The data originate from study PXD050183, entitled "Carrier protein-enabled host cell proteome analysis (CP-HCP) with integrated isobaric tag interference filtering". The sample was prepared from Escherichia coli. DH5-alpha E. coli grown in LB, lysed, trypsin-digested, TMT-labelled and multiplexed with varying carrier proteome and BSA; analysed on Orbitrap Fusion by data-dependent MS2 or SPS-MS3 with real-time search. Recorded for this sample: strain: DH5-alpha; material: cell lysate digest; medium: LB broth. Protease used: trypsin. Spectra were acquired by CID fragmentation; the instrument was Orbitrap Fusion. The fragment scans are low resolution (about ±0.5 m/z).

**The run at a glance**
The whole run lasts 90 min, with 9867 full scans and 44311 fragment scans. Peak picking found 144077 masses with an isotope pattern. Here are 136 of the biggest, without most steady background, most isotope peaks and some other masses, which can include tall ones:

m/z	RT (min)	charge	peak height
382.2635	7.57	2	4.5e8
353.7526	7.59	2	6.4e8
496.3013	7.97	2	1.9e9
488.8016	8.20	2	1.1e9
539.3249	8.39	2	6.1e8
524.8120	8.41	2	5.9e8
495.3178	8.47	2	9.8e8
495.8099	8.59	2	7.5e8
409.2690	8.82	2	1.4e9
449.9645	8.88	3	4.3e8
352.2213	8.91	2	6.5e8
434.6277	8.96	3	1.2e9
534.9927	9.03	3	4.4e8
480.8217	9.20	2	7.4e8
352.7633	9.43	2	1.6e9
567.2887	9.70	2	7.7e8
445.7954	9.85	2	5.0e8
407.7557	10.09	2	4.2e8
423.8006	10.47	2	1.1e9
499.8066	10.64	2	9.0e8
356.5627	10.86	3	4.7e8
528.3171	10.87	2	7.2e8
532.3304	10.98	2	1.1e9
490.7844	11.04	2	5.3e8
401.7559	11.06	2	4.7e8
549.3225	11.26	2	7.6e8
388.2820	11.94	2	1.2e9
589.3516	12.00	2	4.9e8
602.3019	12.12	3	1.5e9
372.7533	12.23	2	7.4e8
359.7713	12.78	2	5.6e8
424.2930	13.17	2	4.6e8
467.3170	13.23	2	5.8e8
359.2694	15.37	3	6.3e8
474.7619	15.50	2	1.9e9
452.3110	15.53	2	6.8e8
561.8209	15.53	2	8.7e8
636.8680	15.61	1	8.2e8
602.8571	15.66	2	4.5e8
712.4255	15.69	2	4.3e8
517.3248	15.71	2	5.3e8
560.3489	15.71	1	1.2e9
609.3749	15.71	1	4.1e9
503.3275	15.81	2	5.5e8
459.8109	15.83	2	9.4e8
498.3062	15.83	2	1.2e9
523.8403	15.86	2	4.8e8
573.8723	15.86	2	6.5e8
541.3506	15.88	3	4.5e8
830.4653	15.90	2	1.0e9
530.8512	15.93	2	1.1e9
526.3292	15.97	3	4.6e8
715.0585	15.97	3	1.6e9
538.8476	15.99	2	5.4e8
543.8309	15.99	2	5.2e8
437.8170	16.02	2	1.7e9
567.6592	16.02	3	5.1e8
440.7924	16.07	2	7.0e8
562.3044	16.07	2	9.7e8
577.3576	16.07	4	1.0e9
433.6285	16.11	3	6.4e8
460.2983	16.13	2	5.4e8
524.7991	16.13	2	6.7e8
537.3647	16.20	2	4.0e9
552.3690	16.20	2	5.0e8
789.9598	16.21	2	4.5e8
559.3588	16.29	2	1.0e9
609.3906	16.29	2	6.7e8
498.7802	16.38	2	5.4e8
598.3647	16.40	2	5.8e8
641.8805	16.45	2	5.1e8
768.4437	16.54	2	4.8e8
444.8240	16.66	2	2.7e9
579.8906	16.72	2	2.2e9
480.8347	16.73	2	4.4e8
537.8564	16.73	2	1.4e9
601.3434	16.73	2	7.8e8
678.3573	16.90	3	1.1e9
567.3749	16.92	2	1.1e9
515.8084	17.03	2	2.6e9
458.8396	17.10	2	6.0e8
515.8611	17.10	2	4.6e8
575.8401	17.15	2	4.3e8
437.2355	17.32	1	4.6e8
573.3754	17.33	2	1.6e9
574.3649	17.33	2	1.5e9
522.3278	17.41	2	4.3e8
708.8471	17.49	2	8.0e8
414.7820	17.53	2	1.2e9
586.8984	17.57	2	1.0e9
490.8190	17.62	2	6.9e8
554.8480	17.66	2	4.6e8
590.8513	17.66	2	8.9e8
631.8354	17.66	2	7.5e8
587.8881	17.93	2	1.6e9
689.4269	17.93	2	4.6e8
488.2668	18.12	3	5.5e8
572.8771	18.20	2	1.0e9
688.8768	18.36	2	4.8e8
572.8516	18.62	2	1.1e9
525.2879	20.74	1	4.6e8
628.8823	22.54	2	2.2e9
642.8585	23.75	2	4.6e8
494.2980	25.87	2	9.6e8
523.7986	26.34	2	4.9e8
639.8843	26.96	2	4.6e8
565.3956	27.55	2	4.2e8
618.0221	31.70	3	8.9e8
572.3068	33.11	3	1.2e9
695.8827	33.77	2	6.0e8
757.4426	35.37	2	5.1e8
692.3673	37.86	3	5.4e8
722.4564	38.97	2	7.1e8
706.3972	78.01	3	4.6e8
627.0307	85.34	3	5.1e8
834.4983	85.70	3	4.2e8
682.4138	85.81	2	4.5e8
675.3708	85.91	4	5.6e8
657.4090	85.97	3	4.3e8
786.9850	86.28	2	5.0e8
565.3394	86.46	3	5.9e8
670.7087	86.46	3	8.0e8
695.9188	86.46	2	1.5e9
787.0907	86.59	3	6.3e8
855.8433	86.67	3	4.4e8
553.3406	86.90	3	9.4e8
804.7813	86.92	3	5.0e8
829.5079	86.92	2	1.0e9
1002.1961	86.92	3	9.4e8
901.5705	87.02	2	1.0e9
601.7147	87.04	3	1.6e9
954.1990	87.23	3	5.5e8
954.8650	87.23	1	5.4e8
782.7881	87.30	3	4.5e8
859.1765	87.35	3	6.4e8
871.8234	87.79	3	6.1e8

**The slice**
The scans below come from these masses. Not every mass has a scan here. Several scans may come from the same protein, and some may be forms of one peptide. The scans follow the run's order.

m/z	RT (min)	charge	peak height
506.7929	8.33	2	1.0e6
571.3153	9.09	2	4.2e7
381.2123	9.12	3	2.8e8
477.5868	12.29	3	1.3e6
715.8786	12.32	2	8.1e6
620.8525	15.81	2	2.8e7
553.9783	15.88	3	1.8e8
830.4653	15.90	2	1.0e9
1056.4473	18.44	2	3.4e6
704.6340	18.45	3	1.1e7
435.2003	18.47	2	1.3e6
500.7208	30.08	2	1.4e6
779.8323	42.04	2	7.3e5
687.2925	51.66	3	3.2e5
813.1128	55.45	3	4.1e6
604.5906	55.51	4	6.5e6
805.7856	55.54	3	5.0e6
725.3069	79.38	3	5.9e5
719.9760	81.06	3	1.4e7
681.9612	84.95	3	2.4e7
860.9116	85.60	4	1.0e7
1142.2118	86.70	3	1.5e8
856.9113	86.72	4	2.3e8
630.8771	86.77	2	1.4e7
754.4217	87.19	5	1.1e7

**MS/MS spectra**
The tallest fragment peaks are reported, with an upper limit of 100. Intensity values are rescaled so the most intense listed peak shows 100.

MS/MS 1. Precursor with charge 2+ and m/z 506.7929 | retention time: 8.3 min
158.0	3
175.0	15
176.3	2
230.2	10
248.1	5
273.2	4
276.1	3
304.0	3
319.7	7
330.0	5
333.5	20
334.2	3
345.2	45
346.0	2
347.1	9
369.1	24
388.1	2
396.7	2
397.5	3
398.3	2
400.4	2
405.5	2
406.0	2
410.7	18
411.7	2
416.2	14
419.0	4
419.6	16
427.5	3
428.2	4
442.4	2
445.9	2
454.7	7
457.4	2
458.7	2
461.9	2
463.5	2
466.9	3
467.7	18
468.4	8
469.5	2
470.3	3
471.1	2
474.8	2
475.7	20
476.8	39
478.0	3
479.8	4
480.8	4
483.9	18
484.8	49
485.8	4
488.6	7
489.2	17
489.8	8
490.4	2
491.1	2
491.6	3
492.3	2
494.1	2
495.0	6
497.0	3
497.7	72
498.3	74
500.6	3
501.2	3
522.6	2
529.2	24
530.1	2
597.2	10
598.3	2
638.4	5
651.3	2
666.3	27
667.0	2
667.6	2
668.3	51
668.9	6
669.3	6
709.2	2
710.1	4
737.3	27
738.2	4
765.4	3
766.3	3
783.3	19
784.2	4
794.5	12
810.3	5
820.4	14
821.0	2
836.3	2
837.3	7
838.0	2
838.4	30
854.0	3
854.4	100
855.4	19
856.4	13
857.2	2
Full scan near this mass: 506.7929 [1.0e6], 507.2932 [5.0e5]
Possible sequences:
1) [+229.1629]-DALHATR	0.98
Fragment matches:
y1-NH3: 158.0
y1: 175.0
y2: 276.1
b1: 345.2
y3: 347.1
b5++: 369.1
a2: 388.1
b2: 416.2
b6++: 419.6
p-H2O++: 497.7
a3: 501.2
b3: 529.2
b3 M+1: 530.1
y5: 597.2
y5 M+1: 598.3
y6-NH3: 651.3
b4: 666.3
y6: 668.3
b5: 737.3
b5 M+1: 738.2
b6-H2O: 820.4
b6: 838.4

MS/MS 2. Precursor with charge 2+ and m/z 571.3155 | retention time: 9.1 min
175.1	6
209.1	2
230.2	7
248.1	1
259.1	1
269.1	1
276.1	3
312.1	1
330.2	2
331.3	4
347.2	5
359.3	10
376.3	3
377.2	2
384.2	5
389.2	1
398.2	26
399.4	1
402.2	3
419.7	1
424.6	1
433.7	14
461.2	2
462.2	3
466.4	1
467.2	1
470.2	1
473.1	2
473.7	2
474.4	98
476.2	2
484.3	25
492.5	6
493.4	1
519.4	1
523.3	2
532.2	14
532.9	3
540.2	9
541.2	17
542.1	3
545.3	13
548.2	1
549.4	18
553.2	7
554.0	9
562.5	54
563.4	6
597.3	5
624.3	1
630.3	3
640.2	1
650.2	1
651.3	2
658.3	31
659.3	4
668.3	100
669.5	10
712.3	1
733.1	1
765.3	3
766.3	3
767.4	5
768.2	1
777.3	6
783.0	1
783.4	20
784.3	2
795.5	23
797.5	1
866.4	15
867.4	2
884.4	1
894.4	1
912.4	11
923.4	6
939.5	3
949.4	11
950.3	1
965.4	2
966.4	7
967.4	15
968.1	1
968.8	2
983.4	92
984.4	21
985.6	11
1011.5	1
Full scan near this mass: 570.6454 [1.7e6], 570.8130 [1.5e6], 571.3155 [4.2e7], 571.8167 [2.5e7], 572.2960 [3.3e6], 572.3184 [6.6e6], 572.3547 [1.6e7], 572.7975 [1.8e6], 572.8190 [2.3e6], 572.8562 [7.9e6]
Compared with scan 1, this peptide measures about 129.05 Da heavier. Recurring here: scan 1's y1, y2, y3, y5 and y6. Moved by the same mass: scan 1's b1 to 474.4 (b2 here), b2 to 545.3 (b3 here), b3 to 658.3 (b4 here), b4 to 795.5 (b5 here), b5 to 866.4 (b6 here).
Possible sequences:
1) [+229.1629]-EDALHATR	0.99
Fragment matches:
y1: 175.1
y2: 276.1
y3-NH3: 330.2
a1: 331.3
y3: 347.2
b1: 359.3
b5++: 398.2
b6++: 433.7
b2: 474.4
y4: 484.3
b3: 545.3
p-H2O++: 562.5
y5: 597.3
a4: 630.3
b4: 658.3
b4 M+1: 659.3
y6: 668.3
y6 M+1: 669.5
y7-NH3: 766.3
y7: 783.4
y7 M+1: 784.3
b5: 795.5
b6: 866.4
b6 M+1: 867.4
a7: 939.5
b7-H2O: 949.4
b7-H2O M+1: 950.3
b7: 967.4

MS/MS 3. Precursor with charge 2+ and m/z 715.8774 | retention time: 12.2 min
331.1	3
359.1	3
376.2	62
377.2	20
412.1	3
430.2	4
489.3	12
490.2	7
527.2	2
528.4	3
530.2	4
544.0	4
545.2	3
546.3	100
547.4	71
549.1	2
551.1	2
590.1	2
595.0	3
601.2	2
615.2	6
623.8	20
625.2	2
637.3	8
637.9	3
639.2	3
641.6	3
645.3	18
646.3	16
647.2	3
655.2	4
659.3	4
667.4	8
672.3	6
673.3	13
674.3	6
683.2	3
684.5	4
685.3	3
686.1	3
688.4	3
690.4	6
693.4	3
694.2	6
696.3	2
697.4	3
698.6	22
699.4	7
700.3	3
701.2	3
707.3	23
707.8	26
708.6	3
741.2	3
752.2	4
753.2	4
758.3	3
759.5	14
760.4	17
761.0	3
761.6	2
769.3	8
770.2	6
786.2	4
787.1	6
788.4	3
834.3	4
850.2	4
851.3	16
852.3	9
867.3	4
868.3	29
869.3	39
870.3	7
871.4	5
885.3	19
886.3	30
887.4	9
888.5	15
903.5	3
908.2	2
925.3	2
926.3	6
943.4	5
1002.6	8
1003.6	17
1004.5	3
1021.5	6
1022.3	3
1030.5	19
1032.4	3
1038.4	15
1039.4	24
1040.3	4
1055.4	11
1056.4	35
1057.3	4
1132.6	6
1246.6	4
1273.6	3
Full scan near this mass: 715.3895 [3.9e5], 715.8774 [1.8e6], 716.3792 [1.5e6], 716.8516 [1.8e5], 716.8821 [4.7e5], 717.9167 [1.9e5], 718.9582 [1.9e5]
Possible sequences:
1) GQNEDQNVGIK[+229.1629]	0.99
Fragment matches:
y1: 376.2
y1 M+1: 377.2
b4-NH3: 412.1
y2: 489.3
b5-NH3: 527.2
y3-H2O: 528.4
y3: 546.3
y9++: 623.8
y4: 645.3
b6-NH3: 655.2
b6: 672.3
p-NH3++: 707.8
a7: 758.3
y5: 759.5
b7-NH3: 769.3
b7: 786.2
b8-H2O: 867.3
b8-NH3: 868.3
b8: 885.3
b9-NH3: 925.3
y7: 1002.6
b10-NH3: 1038.4
b10: 1055.4

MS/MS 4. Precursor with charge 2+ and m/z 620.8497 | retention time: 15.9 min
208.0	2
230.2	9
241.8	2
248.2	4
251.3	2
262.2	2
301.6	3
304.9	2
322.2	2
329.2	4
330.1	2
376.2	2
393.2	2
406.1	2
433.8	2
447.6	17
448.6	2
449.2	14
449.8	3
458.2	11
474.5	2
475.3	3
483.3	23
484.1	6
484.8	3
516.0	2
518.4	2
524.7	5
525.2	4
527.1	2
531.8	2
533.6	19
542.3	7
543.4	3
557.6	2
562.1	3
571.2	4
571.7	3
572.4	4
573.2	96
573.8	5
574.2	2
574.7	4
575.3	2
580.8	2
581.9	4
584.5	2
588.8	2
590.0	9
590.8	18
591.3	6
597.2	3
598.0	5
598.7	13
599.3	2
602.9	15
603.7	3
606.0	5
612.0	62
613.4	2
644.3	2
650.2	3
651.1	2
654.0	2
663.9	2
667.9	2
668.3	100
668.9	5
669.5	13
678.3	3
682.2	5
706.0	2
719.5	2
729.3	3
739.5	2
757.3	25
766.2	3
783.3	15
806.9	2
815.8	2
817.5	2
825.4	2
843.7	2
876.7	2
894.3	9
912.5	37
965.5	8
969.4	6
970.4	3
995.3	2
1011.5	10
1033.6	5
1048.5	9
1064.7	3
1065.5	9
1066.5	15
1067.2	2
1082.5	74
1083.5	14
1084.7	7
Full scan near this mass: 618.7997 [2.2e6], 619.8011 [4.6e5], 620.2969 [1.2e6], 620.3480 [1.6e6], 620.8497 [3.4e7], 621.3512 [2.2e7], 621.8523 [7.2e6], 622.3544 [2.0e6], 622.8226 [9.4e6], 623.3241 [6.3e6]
Relative to scan 2, the neutral mass is about 99.07 Da heavier. Shared peaks include scan 2's y5, y6 and y7. Moved by the same mass: that scan's b1 to 458.2 (b2 here), b2 to 573.2 (b3 here), b3 to 644.3 (b4 here), b4 to 757.3 (b5 here), b6 to 965.5 (b7 here).
Possible sequences:
1) [+229.1629]-VEDALHATR	0.99
Fragment matches:
b1: 329.2
b6++ or y8-H2O++: 447.6
b2: 458.2
b7++: 483.3
b3: 573.2
y5: 597.2
p-H2O++: 612.0
b4: 644.3
y6-H2O: 650.2
y6: 668.3
a5: 729.3
b5: 757.3
y7: 783.3
b6 or y8-H2O: 894.3
y8: 912.5
b7: 965.5
b8-H2O: 1048.5
b8: 1066.5

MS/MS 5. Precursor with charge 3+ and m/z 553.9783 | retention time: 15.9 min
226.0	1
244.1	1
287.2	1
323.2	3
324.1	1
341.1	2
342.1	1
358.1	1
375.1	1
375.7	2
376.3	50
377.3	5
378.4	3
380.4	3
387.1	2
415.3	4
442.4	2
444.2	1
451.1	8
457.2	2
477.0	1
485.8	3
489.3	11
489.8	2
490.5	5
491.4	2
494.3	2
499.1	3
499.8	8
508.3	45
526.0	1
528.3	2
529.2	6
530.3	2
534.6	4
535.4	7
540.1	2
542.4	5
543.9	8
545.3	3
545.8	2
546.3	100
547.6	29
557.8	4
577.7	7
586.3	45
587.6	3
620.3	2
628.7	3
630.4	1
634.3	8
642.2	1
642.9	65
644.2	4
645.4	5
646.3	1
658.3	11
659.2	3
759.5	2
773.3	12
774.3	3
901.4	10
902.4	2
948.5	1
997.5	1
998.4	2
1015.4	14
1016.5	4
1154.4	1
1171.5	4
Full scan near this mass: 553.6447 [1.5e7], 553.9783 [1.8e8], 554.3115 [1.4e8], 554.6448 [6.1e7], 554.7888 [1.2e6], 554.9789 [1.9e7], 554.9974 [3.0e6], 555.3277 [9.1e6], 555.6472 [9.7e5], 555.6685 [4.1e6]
Relative to scan 3, the neutral mass is about 229.17 Da heavier. The peaks in common include scan 3's y1, y2, y3, y4 and y5. Shifted by that mass: that scan's b6 to 901.4, b7 to 1015.4.
Possible sequences:
1) [+229.1629]-GQNEDQNVGIK[+229.1629]	0.99
Fragment matches:
y4++: 323.2
y1: 376.3
y1 M+1: 377.3
y5++: 380.4
b2: 415.3
b6-H2O++: 442.4
b6++: 451.1
y2: 489.3
b7++: 508.3
y3-H2O: 528.3
b3: 529.2
b3 M+1: 530.3
y3: 546.3
b9++: 586.3
b10++: 642.9
y4: 645.4
y4 M+1: 646.3
b4: 658.3
b4 M+1: 659.2
y5: 759.5
b5: 773.3
b5 M+1: 774.3
b6: 901.4
b6 M+1: 902.4
b7: 1015.4
b7 M+1: 1016.5
b9: 1171.5

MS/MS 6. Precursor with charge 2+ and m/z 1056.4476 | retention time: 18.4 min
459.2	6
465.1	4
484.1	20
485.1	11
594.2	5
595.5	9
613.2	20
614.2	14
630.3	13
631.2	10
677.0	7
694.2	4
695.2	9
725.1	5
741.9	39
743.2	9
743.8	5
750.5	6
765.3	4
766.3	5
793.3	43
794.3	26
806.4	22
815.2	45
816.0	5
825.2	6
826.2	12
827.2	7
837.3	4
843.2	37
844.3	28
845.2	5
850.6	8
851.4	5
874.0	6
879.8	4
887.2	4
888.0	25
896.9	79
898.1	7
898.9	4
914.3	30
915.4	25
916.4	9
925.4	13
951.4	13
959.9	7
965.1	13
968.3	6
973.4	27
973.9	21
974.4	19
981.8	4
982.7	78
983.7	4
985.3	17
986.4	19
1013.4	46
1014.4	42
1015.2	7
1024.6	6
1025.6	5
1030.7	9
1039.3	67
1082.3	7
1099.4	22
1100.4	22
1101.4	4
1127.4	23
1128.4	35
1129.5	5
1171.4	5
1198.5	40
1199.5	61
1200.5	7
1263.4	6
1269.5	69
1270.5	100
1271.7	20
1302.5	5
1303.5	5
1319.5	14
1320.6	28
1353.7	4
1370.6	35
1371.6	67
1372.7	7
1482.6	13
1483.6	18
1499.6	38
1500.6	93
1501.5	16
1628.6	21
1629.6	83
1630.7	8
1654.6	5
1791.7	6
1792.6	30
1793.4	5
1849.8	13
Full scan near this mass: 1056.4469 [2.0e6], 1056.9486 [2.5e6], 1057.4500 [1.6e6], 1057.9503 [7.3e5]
Possible sequences:
1) [+229.1629]-GGDGNYGYNAATEEYGNM	0.99
Fragment matches:
b3: 459.2
y4: 484.1
y5 or b5-NH3: 613.2
b5: 630.3
y6-NH3: 725.1
a6: 765.3
b6: 793.3
b6 M+1: 794.3
y7-NH3: 826.2
y7-NH3 M+1: 827.2
y7: 843.2
y8: 914.3
y9-NH3: 968.3
y9: 985.3
b8: 1013.4
y10-NH3: 1082.3
y10: 1099.4
b9: 1127.4
b10: 1198.5
b11: 1269.5
y12-NH3: 1302.5
y12-NH3 M+1: 1303.5
y12: 1319.5
b12-NH3: 1353.7
b12: 1370.6
y13: 1482.6
b13: 1499.6
b14: 1628.6
b15: 1791.7

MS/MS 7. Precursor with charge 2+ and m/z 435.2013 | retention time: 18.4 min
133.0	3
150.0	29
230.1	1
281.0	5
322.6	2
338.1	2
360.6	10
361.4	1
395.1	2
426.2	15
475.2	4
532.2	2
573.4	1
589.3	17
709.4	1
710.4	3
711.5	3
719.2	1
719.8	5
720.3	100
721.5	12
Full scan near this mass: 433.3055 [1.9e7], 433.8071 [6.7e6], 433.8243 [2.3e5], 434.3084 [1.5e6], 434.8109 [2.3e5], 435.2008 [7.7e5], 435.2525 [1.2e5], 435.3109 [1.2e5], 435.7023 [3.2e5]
Possible sequences:
1) [+229.1629]-GGMGGMM	0.98
Fragment matches:
y1-NH3: 133.0
y1: 150.0
y2: 281.0
y3: 338.1
y4: 395.1
p-H2O++: 426.2
b3: 475.2
b4: 532.2
b5: 589.3
b6: 720.3

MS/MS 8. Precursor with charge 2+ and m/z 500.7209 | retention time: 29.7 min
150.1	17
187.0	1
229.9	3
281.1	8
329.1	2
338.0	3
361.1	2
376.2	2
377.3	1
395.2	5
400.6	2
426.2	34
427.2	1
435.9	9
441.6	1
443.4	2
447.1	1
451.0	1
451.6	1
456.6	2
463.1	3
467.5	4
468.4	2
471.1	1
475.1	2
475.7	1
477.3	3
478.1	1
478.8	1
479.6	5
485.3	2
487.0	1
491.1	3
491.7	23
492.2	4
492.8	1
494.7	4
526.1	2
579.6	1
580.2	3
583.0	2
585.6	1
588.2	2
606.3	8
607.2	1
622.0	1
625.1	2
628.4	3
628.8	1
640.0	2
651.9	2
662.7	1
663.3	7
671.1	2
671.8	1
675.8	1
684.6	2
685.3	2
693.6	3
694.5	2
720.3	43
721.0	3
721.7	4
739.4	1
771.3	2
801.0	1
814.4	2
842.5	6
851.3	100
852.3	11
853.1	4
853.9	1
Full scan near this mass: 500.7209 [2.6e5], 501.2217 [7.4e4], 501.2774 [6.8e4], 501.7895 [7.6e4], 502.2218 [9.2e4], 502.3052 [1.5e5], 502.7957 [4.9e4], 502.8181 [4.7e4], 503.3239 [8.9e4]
Relative to scan 7, the neutral mass is about 131.04 Da heavier. Shared peaks include scan 7's y1, y2, y3 and y4. Shifted by that mass: that scan's b3 to 606.3 (b4 here), b4 to 663.3 (b5 here), b5 to 720.3 (b6 here), b6 to 851.3 (b7 here).
Possible sequences:
1) [+229.1629]-MGGMGGMM	0.99
Fragment matches:
y1: 150.1
y2: 281.1
y3: 338.0
b1: 361.1
y4: 395.2
p-H2O++: 491.7
b4: 606.3
b4 M+1: 607.2
b5: 663.3
b6: 720.3
b7: 851.3
b7 M+1: 852.3

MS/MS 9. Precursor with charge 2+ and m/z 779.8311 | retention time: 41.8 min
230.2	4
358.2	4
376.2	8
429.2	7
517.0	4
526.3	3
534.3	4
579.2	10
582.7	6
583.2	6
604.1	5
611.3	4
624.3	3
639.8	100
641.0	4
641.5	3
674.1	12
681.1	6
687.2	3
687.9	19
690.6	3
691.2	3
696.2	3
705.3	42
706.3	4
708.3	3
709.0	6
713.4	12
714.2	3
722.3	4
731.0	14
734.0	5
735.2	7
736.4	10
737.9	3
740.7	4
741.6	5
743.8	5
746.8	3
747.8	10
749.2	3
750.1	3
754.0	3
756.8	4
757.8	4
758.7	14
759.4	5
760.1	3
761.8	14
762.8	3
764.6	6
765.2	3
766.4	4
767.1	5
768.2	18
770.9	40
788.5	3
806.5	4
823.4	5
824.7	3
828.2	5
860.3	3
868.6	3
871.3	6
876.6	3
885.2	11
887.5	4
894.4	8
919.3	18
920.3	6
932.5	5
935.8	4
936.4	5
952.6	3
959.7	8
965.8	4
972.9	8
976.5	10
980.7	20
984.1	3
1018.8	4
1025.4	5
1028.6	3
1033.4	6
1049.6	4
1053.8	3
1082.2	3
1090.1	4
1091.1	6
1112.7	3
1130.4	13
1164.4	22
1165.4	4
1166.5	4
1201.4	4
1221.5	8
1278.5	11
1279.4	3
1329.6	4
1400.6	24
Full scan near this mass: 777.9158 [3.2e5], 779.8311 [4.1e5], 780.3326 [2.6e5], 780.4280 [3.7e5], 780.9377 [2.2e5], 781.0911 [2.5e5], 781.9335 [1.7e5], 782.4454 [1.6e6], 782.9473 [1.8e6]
Relative to scan 8, this peptide measures about 558.22 Da heavier. Shifted by that mass: scan 8's b1 to 919.3 (b9 here), b4 to 1164.4 (b12 here), b5 to 1221.5 (b13 here), b6 to 1278.5 (b14 here).
Possible sequences:
1) [+229.1629]-GAAGGMGGMGGMGGMM	0.99
Fragment matches:
b2: 358.2
b3: 429.2
y6: 583.2
y7: 639.8
y7 M+1: 641.0
b6: 674.1
b7-H2O: 713.4
b7-H2O M+1: 714.2
b7: 731.0
p-H2O++: 770.9
b8: 788.5
y9: 828.2
y10: 885.2
b9: 919.3
b9 M+1: 920.3
b10: 976.5
b11: 1033.4
y13: 1130.4
b12: 1164.4
b12 M+1: 1165.4
y14: 1201.4
b13: 1221.5
b14: 1278.5
b14 M+1: 1279.4

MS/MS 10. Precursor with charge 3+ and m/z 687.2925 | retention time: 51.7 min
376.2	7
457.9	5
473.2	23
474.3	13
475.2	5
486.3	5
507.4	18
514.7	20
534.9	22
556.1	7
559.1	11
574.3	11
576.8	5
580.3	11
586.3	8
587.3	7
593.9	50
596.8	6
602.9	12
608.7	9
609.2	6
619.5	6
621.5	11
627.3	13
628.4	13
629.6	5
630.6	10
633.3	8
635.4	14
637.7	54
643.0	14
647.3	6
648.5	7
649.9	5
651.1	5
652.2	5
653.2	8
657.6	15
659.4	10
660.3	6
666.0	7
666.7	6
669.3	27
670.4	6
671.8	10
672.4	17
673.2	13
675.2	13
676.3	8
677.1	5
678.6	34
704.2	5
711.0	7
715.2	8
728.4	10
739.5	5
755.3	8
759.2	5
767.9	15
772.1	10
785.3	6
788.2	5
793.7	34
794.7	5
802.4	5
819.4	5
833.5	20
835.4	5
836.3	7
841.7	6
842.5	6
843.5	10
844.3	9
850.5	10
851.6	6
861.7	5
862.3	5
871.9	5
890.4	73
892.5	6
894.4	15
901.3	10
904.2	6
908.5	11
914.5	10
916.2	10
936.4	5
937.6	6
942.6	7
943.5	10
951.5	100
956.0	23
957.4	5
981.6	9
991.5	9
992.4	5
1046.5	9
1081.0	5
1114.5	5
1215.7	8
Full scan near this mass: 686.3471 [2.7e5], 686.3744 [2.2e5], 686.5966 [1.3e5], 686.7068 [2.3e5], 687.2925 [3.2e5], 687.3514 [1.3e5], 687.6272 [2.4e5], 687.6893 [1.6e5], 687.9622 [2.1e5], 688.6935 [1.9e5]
Possible sequences:
1) [+229.1629]-DAADLGAAGGMGGM[+15.9949]GGMGGMM	0.85
2) none of these	0.15
Fragment matches:
b10++: 514.7
b11++: 580.3
b12++: 608.7
b13-H2O++: 628.4
b13++: 637.7
b16++: 767.9
b17++: 833.5
b7: 843.5
b19++: 890.4
y10: 901.3
b8: 914.5
a9: 943.5
b20++: 956.0

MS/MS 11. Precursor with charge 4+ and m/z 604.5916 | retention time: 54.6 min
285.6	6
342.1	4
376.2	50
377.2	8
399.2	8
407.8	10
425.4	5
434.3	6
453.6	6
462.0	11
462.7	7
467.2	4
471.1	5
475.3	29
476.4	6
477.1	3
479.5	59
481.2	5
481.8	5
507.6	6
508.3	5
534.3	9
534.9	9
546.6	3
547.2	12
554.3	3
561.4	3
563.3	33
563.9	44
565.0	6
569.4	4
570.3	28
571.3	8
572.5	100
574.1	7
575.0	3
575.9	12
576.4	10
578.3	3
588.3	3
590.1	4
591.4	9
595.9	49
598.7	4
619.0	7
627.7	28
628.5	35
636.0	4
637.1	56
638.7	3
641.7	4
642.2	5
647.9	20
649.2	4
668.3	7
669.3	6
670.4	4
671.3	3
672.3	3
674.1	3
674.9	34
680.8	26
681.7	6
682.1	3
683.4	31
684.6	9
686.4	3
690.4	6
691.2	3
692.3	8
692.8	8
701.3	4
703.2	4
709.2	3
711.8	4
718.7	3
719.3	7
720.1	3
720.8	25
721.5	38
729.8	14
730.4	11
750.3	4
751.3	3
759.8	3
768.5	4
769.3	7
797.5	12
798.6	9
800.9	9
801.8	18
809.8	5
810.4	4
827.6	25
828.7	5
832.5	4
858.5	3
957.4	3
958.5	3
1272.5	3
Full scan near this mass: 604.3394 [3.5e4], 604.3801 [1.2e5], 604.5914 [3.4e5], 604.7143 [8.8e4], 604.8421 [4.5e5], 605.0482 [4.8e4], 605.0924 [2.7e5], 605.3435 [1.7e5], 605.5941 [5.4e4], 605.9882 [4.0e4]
Possible sequences:
1) [+229.1629]-QIVLNC[+57.0215]GEEPSVVANTVK[+229.1629]	0.99
Fragment matches:
y1: 376.2
y1 M+1: 377.2
b5++: 399.2
y2: 475.3
y2 M+1: 476.4
b3: 570.3
b3 M+1: 571.3
y9++: 572.5
y3: 576.4
b9-H2O++ or y10-H2O++: 627.7
y10++ or b9++: 637.1
b4: 683.4
b4 M+1: 684.6
y4: 690.4
y4 M+1: 691.2
y11-NH3++ or y11-H2O++: 692.8
y11++: 701.3
y12++: 729.8
b5: 797.5
y13-H2O++: 800.9

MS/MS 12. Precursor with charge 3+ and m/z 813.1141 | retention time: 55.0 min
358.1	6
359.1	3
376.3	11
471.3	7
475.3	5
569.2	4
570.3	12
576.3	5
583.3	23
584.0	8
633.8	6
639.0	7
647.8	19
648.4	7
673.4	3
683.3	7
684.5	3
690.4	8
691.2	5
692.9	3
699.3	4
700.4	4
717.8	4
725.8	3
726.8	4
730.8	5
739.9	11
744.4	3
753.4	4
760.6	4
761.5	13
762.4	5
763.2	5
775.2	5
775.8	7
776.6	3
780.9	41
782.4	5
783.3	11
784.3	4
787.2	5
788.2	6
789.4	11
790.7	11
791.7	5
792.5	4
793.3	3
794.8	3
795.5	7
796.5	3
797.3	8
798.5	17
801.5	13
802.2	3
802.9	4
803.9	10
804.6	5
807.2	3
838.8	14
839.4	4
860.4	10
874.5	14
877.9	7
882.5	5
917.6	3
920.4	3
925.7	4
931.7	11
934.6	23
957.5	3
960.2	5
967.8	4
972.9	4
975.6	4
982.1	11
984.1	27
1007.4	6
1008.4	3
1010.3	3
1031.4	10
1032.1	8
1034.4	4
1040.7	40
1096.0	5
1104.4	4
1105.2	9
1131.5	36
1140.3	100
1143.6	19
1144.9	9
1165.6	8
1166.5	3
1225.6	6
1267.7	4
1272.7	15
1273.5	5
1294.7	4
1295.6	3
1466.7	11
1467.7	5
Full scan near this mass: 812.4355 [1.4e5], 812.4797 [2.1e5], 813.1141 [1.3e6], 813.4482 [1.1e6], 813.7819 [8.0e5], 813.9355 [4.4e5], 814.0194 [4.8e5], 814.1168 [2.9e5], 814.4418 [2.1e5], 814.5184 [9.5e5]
Possible sequences: no reliable match

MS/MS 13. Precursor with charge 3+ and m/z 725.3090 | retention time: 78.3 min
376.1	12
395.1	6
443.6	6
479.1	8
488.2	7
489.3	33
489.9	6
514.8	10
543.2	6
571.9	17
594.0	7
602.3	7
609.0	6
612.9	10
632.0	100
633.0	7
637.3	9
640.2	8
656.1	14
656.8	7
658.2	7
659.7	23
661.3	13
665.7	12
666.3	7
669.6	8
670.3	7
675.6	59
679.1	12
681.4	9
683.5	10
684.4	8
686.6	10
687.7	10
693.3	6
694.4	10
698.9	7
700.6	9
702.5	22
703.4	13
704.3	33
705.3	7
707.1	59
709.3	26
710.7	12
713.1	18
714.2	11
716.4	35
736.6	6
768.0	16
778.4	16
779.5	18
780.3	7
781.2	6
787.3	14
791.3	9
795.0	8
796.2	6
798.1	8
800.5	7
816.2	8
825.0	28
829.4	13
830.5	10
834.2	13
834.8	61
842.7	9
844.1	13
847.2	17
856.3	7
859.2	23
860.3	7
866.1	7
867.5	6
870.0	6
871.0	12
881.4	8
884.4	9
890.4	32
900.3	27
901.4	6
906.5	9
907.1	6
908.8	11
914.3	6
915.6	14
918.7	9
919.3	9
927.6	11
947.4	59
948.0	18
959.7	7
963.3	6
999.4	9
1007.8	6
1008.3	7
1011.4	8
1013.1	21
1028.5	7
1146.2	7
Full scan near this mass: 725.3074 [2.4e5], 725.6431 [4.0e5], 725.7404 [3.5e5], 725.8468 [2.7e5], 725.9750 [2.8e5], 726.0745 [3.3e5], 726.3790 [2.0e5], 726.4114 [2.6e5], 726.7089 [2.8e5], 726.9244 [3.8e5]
Against scan 10, the neutral mass is about 114.05 Da heavier. Moved by the same mass, divided by the ion's charge: that scan's b8 to 1028.5 (b9 here), b10++ to 571.9 (b11++ here), b11++ to 637.3 (b12++ here), b13++ to 694.4 (b14++ here), b16++ to 825.0 (b17++ here).
Possible sequences:
1) [+229.1629]-NDAADLGAAGGMGGM[+15.9949]GGMGGMM	0.90
Fragment matches:
y4: 395.1
b11++: 571.9
b12++: 637.3
y7: 640.2
b14++: 694.4
b5: 716.4
b15++: 768.0
y8: 787.3
b17++: 825.0
b6: 829.4
b18++: 890.4
b20++: 947.4
b21++: 1013.1
b9: 1028.5
y13: 1146.2

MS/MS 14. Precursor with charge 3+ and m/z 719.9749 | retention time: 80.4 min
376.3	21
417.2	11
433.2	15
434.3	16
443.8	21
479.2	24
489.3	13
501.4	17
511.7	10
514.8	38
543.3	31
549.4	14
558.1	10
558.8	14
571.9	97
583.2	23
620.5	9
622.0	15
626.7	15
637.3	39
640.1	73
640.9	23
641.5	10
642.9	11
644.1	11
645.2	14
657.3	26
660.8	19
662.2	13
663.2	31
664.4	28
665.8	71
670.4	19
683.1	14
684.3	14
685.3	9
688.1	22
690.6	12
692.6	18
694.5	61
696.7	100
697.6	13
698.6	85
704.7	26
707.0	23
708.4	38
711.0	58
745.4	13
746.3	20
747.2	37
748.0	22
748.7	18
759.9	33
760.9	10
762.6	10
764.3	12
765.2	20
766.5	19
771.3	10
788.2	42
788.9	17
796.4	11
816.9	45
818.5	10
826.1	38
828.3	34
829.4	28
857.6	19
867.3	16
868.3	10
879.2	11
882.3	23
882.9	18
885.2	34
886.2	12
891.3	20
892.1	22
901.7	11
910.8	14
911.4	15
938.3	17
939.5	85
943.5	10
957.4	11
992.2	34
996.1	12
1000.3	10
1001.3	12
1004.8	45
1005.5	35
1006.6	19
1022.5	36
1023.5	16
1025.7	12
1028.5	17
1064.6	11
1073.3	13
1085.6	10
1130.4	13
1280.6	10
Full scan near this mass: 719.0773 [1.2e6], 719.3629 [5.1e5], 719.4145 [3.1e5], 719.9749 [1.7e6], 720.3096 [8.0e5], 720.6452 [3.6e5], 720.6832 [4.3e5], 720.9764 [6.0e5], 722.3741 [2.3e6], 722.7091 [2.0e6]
Relative to scan 13, this peptide measures about 16.00 Da lighter. The peaks in common include scan 13's b9, b11++, b12++, b14++ and y7. Shifted by that mass, divided by the ion's charge: that scan's b15++ to 759.9, b17++ to 816.9, b18++ to 882.3, b20++ to 939.5, b21++ to 1004.8.
Possible sequences:
1) [+229.1629]-NDAADLGAAGGMGGMGGMGGMM	0.90
Fragment matches:
b11++: 571.9
y6 or b4-H2O: 583.2
b12++: 637.3
y7: 640.1
y7 M+1: 640.9
b13++: 665.8
b14++: 694.5
b15++: 759.9
y8: 771.3
b16++: 788.2
b17++: 816.9
y9: 828.3
b18++: 882.3
y10: 885.2
y10 M+1: 886.2
b19++: 910.8
b20++: 939.5
b8: 957.4
b21++: 1004.8
b9: 1028.5
y12: 1073.3
b10: 1085.6
y13: 1130.4

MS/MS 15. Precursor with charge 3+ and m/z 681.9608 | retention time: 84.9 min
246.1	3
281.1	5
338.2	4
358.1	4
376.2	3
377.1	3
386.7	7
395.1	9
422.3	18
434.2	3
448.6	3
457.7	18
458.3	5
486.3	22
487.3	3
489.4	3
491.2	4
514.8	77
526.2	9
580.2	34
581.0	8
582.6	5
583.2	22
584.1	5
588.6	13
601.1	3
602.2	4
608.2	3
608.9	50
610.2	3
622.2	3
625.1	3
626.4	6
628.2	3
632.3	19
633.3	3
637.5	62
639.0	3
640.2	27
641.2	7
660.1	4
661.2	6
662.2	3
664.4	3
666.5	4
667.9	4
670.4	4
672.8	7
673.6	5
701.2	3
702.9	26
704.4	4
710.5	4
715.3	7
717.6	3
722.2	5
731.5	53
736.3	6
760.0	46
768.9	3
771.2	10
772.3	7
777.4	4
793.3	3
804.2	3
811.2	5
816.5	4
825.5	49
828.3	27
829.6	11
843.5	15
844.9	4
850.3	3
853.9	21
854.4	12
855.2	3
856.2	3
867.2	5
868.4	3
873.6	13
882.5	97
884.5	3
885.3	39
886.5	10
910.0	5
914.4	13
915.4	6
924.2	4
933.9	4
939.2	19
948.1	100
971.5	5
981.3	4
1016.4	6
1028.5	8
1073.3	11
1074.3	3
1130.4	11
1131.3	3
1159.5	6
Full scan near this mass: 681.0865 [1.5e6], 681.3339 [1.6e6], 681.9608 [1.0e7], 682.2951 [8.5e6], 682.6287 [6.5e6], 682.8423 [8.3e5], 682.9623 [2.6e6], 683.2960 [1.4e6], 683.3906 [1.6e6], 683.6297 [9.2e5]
Compared with scan 10, this peptide measures about 16.00 Da lighter. The peaks in common include that scan's b7, b8, b10++, b11++, b12++ and b13++. Shifted by that mass, divided by the ion's charge: that scan's b16++ to 760.0, b17++ to 825.5, b19++ to 882.5, b20++ to 948.1, y10 to 885.3.
Possible sequences:
1) [+229.1629]-DAADLGAAGGMGGMGGMGGMM	0.99
Fragment matches:
y2: 281.1
y3: 338.2
y4: 395.1
b7++: 422.3
b8++: 457.7
b9++: 486.3
b10++: 514.8
y5: 526.2
b11++: 580.2
y6: 583.2
y6 M+1: 584.1
b4: 602.2
b12++: 608.9
y7-H2O: 622.2
b13++: 637.5
y7: 640.2
y7 M+1: 641.2
b14++: 702.9
b5: 715.3
b15++: 731.5
b16++: 760.0
y8: 771.2
b17++: 825.5
y9: 828.3
b7: 843.5
b18++: 853.9
b19-H2O++: 873.6
b19++: 882.5
y10: 885.3
a8: 886.5
b8: 914.4
b8 M+1: 915.4
b20++: 948.1
b9: 971.5
y11: 1016.4
b10: 1028.5
y12: 1073.3
y12 M+1: 1074.3
y13: 1130.4
y13 M+1: 1131.3
b11: 1159.5

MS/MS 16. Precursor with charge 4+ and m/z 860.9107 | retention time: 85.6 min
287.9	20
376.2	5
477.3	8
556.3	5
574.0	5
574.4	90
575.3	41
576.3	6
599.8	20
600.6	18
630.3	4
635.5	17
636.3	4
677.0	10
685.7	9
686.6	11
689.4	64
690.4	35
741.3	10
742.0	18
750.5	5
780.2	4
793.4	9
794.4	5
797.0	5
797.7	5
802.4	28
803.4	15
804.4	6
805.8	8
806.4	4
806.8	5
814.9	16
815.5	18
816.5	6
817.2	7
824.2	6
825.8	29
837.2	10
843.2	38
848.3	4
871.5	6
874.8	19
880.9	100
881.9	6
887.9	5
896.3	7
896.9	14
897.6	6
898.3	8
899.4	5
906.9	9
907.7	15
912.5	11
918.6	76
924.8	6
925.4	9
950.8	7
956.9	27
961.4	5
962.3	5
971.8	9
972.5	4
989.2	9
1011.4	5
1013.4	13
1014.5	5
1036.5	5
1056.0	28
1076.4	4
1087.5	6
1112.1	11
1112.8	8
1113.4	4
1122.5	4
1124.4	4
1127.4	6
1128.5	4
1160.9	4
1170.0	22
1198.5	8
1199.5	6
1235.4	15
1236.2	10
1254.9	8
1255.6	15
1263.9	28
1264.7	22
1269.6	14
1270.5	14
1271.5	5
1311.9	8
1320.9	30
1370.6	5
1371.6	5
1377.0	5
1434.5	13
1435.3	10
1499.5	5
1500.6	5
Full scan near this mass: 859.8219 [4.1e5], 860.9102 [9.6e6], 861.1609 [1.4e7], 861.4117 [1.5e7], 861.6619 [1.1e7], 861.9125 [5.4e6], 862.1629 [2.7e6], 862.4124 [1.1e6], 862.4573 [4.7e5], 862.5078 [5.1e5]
Against scan 6, the neutral mass is about 1328.73 Da heavier. Recurring here: scan 6's b5, b6, b8, b9, b10, b11, b12 and b13.
Possible sequences:
1) [+229.1629]-GGDGNYGYNAATEEYGNM[+15.9949]IDMGILDPTK[+229.1629]	0.80
2) [+229.1629]-GGDGNYGYNAATEEYGNMIDM[+15.9949]GILDPTK[+229.1629]	0.20
Too few site-determining ions to place the modification firmly.
Fragment matches, taking the likeliest candidate:
y3++: 287.9
y1: 376.2
y2: 477.3
y3-H2O: 556.3
y3: 574.4
y3 M+1: 575.3
b5: 630.3
b11++: 635.5
y4: 689.4
y4 M+1: 690.4
b6: 793.4
b6 M+1: 794.4
y12++: 797.0
y5: 802.4
y5 M+1: 803.4
b14-H2O++: 805.8
b14++: 814.9
b15++: 896.9
y6-H2O: 897.6
y14++: 906.9
b16++: 925.4
y15++: 971.8
y7: 972.5
b8: 1013.4
b8 M+1: 1014.5
b19++: 1112.1
b9: 1127.4
b9 M+1: 1128.5
b10: 1198.5
b10 M+1: 1199.5
b21++: 1235.4
b22++: 1263.9
b11: 1269.6
b11 M+1: 1270.5
b12: 1370.6
b12 M+1: 1371.6
b25++: 1434.5
b13: 1499.5
b13 M+1: 1500.6

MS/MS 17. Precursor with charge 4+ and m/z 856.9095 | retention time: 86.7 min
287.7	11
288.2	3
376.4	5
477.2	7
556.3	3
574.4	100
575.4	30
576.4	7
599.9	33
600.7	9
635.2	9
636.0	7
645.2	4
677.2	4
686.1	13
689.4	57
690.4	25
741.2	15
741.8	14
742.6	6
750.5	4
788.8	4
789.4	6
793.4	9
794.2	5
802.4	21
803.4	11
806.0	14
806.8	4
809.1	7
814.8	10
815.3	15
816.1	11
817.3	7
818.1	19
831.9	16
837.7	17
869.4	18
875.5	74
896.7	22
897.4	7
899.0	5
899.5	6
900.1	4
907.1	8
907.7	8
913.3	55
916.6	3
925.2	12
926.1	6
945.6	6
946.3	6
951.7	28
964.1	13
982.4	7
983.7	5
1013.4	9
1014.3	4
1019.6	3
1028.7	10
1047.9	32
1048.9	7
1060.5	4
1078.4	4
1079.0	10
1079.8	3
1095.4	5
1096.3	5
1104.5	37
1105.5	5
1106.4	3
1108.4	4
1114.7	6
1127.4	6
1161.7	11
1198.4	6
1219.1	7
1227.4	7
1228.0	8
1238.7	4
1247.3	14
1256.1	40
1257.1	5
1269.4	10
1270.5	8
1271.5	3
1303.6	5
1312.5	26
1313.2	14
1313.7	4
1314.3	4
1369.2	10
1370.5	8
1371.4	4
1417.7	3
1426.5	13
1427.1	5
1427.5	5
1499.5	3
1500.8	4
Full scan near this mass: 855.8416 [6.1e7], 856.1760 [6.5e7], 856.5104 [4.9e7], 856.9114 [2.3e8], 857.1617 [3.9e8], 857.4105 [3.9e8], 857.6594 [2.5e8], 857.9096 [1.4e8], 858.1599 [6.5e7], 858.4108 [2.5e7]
Against scan 6, this peptide measures about 1312.73 Da heavier. The peaks in common include scan 6's b6, b8, b9, b11, b12 and b13.
Possible sequences:
1) [+229.1629]-GGDGNYGYNAATEEYGNMIDMGILDPTK[+229.1629]	0.99
Fragment matches:
y3++: 287.7
y1: 376.4
y2: 477.2
y3: 574.4
y3 M+1: 575.4
b10++: 599.9
b11++: 635.2
y4: 689.4
y4 M+1: 690.4
b6: 793.4
b6 M+1: 794.2
y5: 802.4
y5 M+1: 803.4
b14-H2O++: 806.0
b14++: 815.3
b15++: 896.7
y14++: 899.0
b16++: 925.2
b8: 1013.4
b8 M+1: 1014.3
b18++: 1047.9
y17++: 1079.0
b9: 1127.4
b20++: 1161.7
b11: 1269.4
b11 M+1: 1270.5
b23++: 1312.5
b12: 1370.5
b12 M+1: 1371.4
b25++: 1426.5
b13: 1499.5

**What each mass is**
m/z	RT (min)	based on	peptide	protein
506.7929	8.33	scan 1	[+229.1629]-DALHATR	groEL
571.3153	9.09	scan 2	[+229.1629]-EDALHATR	groEL
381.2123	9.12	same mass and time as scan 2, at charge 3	[+229.1629]-EDALHATR	groEL
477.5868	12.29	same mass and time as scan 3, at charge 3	GQNEDQNVGIK[+229.1629]	groEL
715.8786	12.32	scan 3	GQNEDQNVGIK[+229.1629]	groEL
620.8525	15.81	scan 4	[+229.1629]-VEDALHATR	groEL
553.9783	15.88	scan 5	[+229.1629]-GQNEDQNVGIK[+229.1629]	groEL
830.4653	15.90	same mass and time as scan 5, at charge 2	[+229.1629]-GQNEDQNVGIK[+229.1629]	groEL
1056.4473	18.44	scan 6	[+229.1629]-GGDGNYGYNAATEEYGNM	groEL
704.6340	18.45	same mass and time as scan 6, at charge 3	[+229.1629]-GGDGNYGYNAATEEYGNM	groEL
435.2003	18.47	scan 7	[+229.1629]-GGMGGMM	groEL
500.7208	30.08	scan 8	[+229.1629]-MGGMGGMM	groEL
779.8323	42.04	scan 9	[+229.1629]-GAAGGMGGMGGMGGMM	groEL
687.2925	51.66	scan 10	[+229.1629]-DAADLGAAGGMGGM[+15.9949]GGMGGMM	groEL
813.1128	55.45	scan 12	unknown	-
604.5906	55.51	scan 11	[+229.1629]-QIVLNC[+57.0215]GEEPSVVANTVK[+229.1629]	groEL
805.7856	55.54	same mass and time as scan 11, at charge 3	[+229.1629]-QIVLNC[+57.0215]GEEPSVVANTVK[+229.1629]	groEL
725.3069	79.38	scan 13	[+229.1629]-NDAADLGAAGGMGGM[+15.9949]GGMGGMM	groEL
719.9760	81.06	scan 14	[+229.1629]-NDAADLGAAGGMGGMGGMGGMM	groEL
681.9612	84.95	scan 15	[+229.1629]-DAADLGAAGGMGGMGGMGGMM	groEL
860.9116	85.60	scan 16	[+229.1629]-GGDGNYGYNAATEEYGNM[+15.9949]IDMGILDPTK[+229.1629] (site uncertain)	groEL
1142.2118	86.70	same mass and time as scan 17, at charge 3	[+229.1629]-GGDGNYGYNAATEEYGNMIDMGILDPTK[+229.1629]	groEL
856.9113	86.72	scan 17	[+229.1629]-GGDGNYGYNAATEEYGNMIDMGILDPTK[+229.1629]	groEL
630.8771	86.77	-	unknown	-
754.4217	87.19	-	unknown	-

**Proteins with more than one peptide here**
- Scans 1, 2, 3, 4, 5, 6, 7, 8, 9, 10, 11, 13, 14, 15, 16 and 17: 12 peptides of Chaperonin GroEL (groEL, P0A6F7). These scans cover residues 396-404, 431-441, 453-498 and 527-548 of its 548 residues.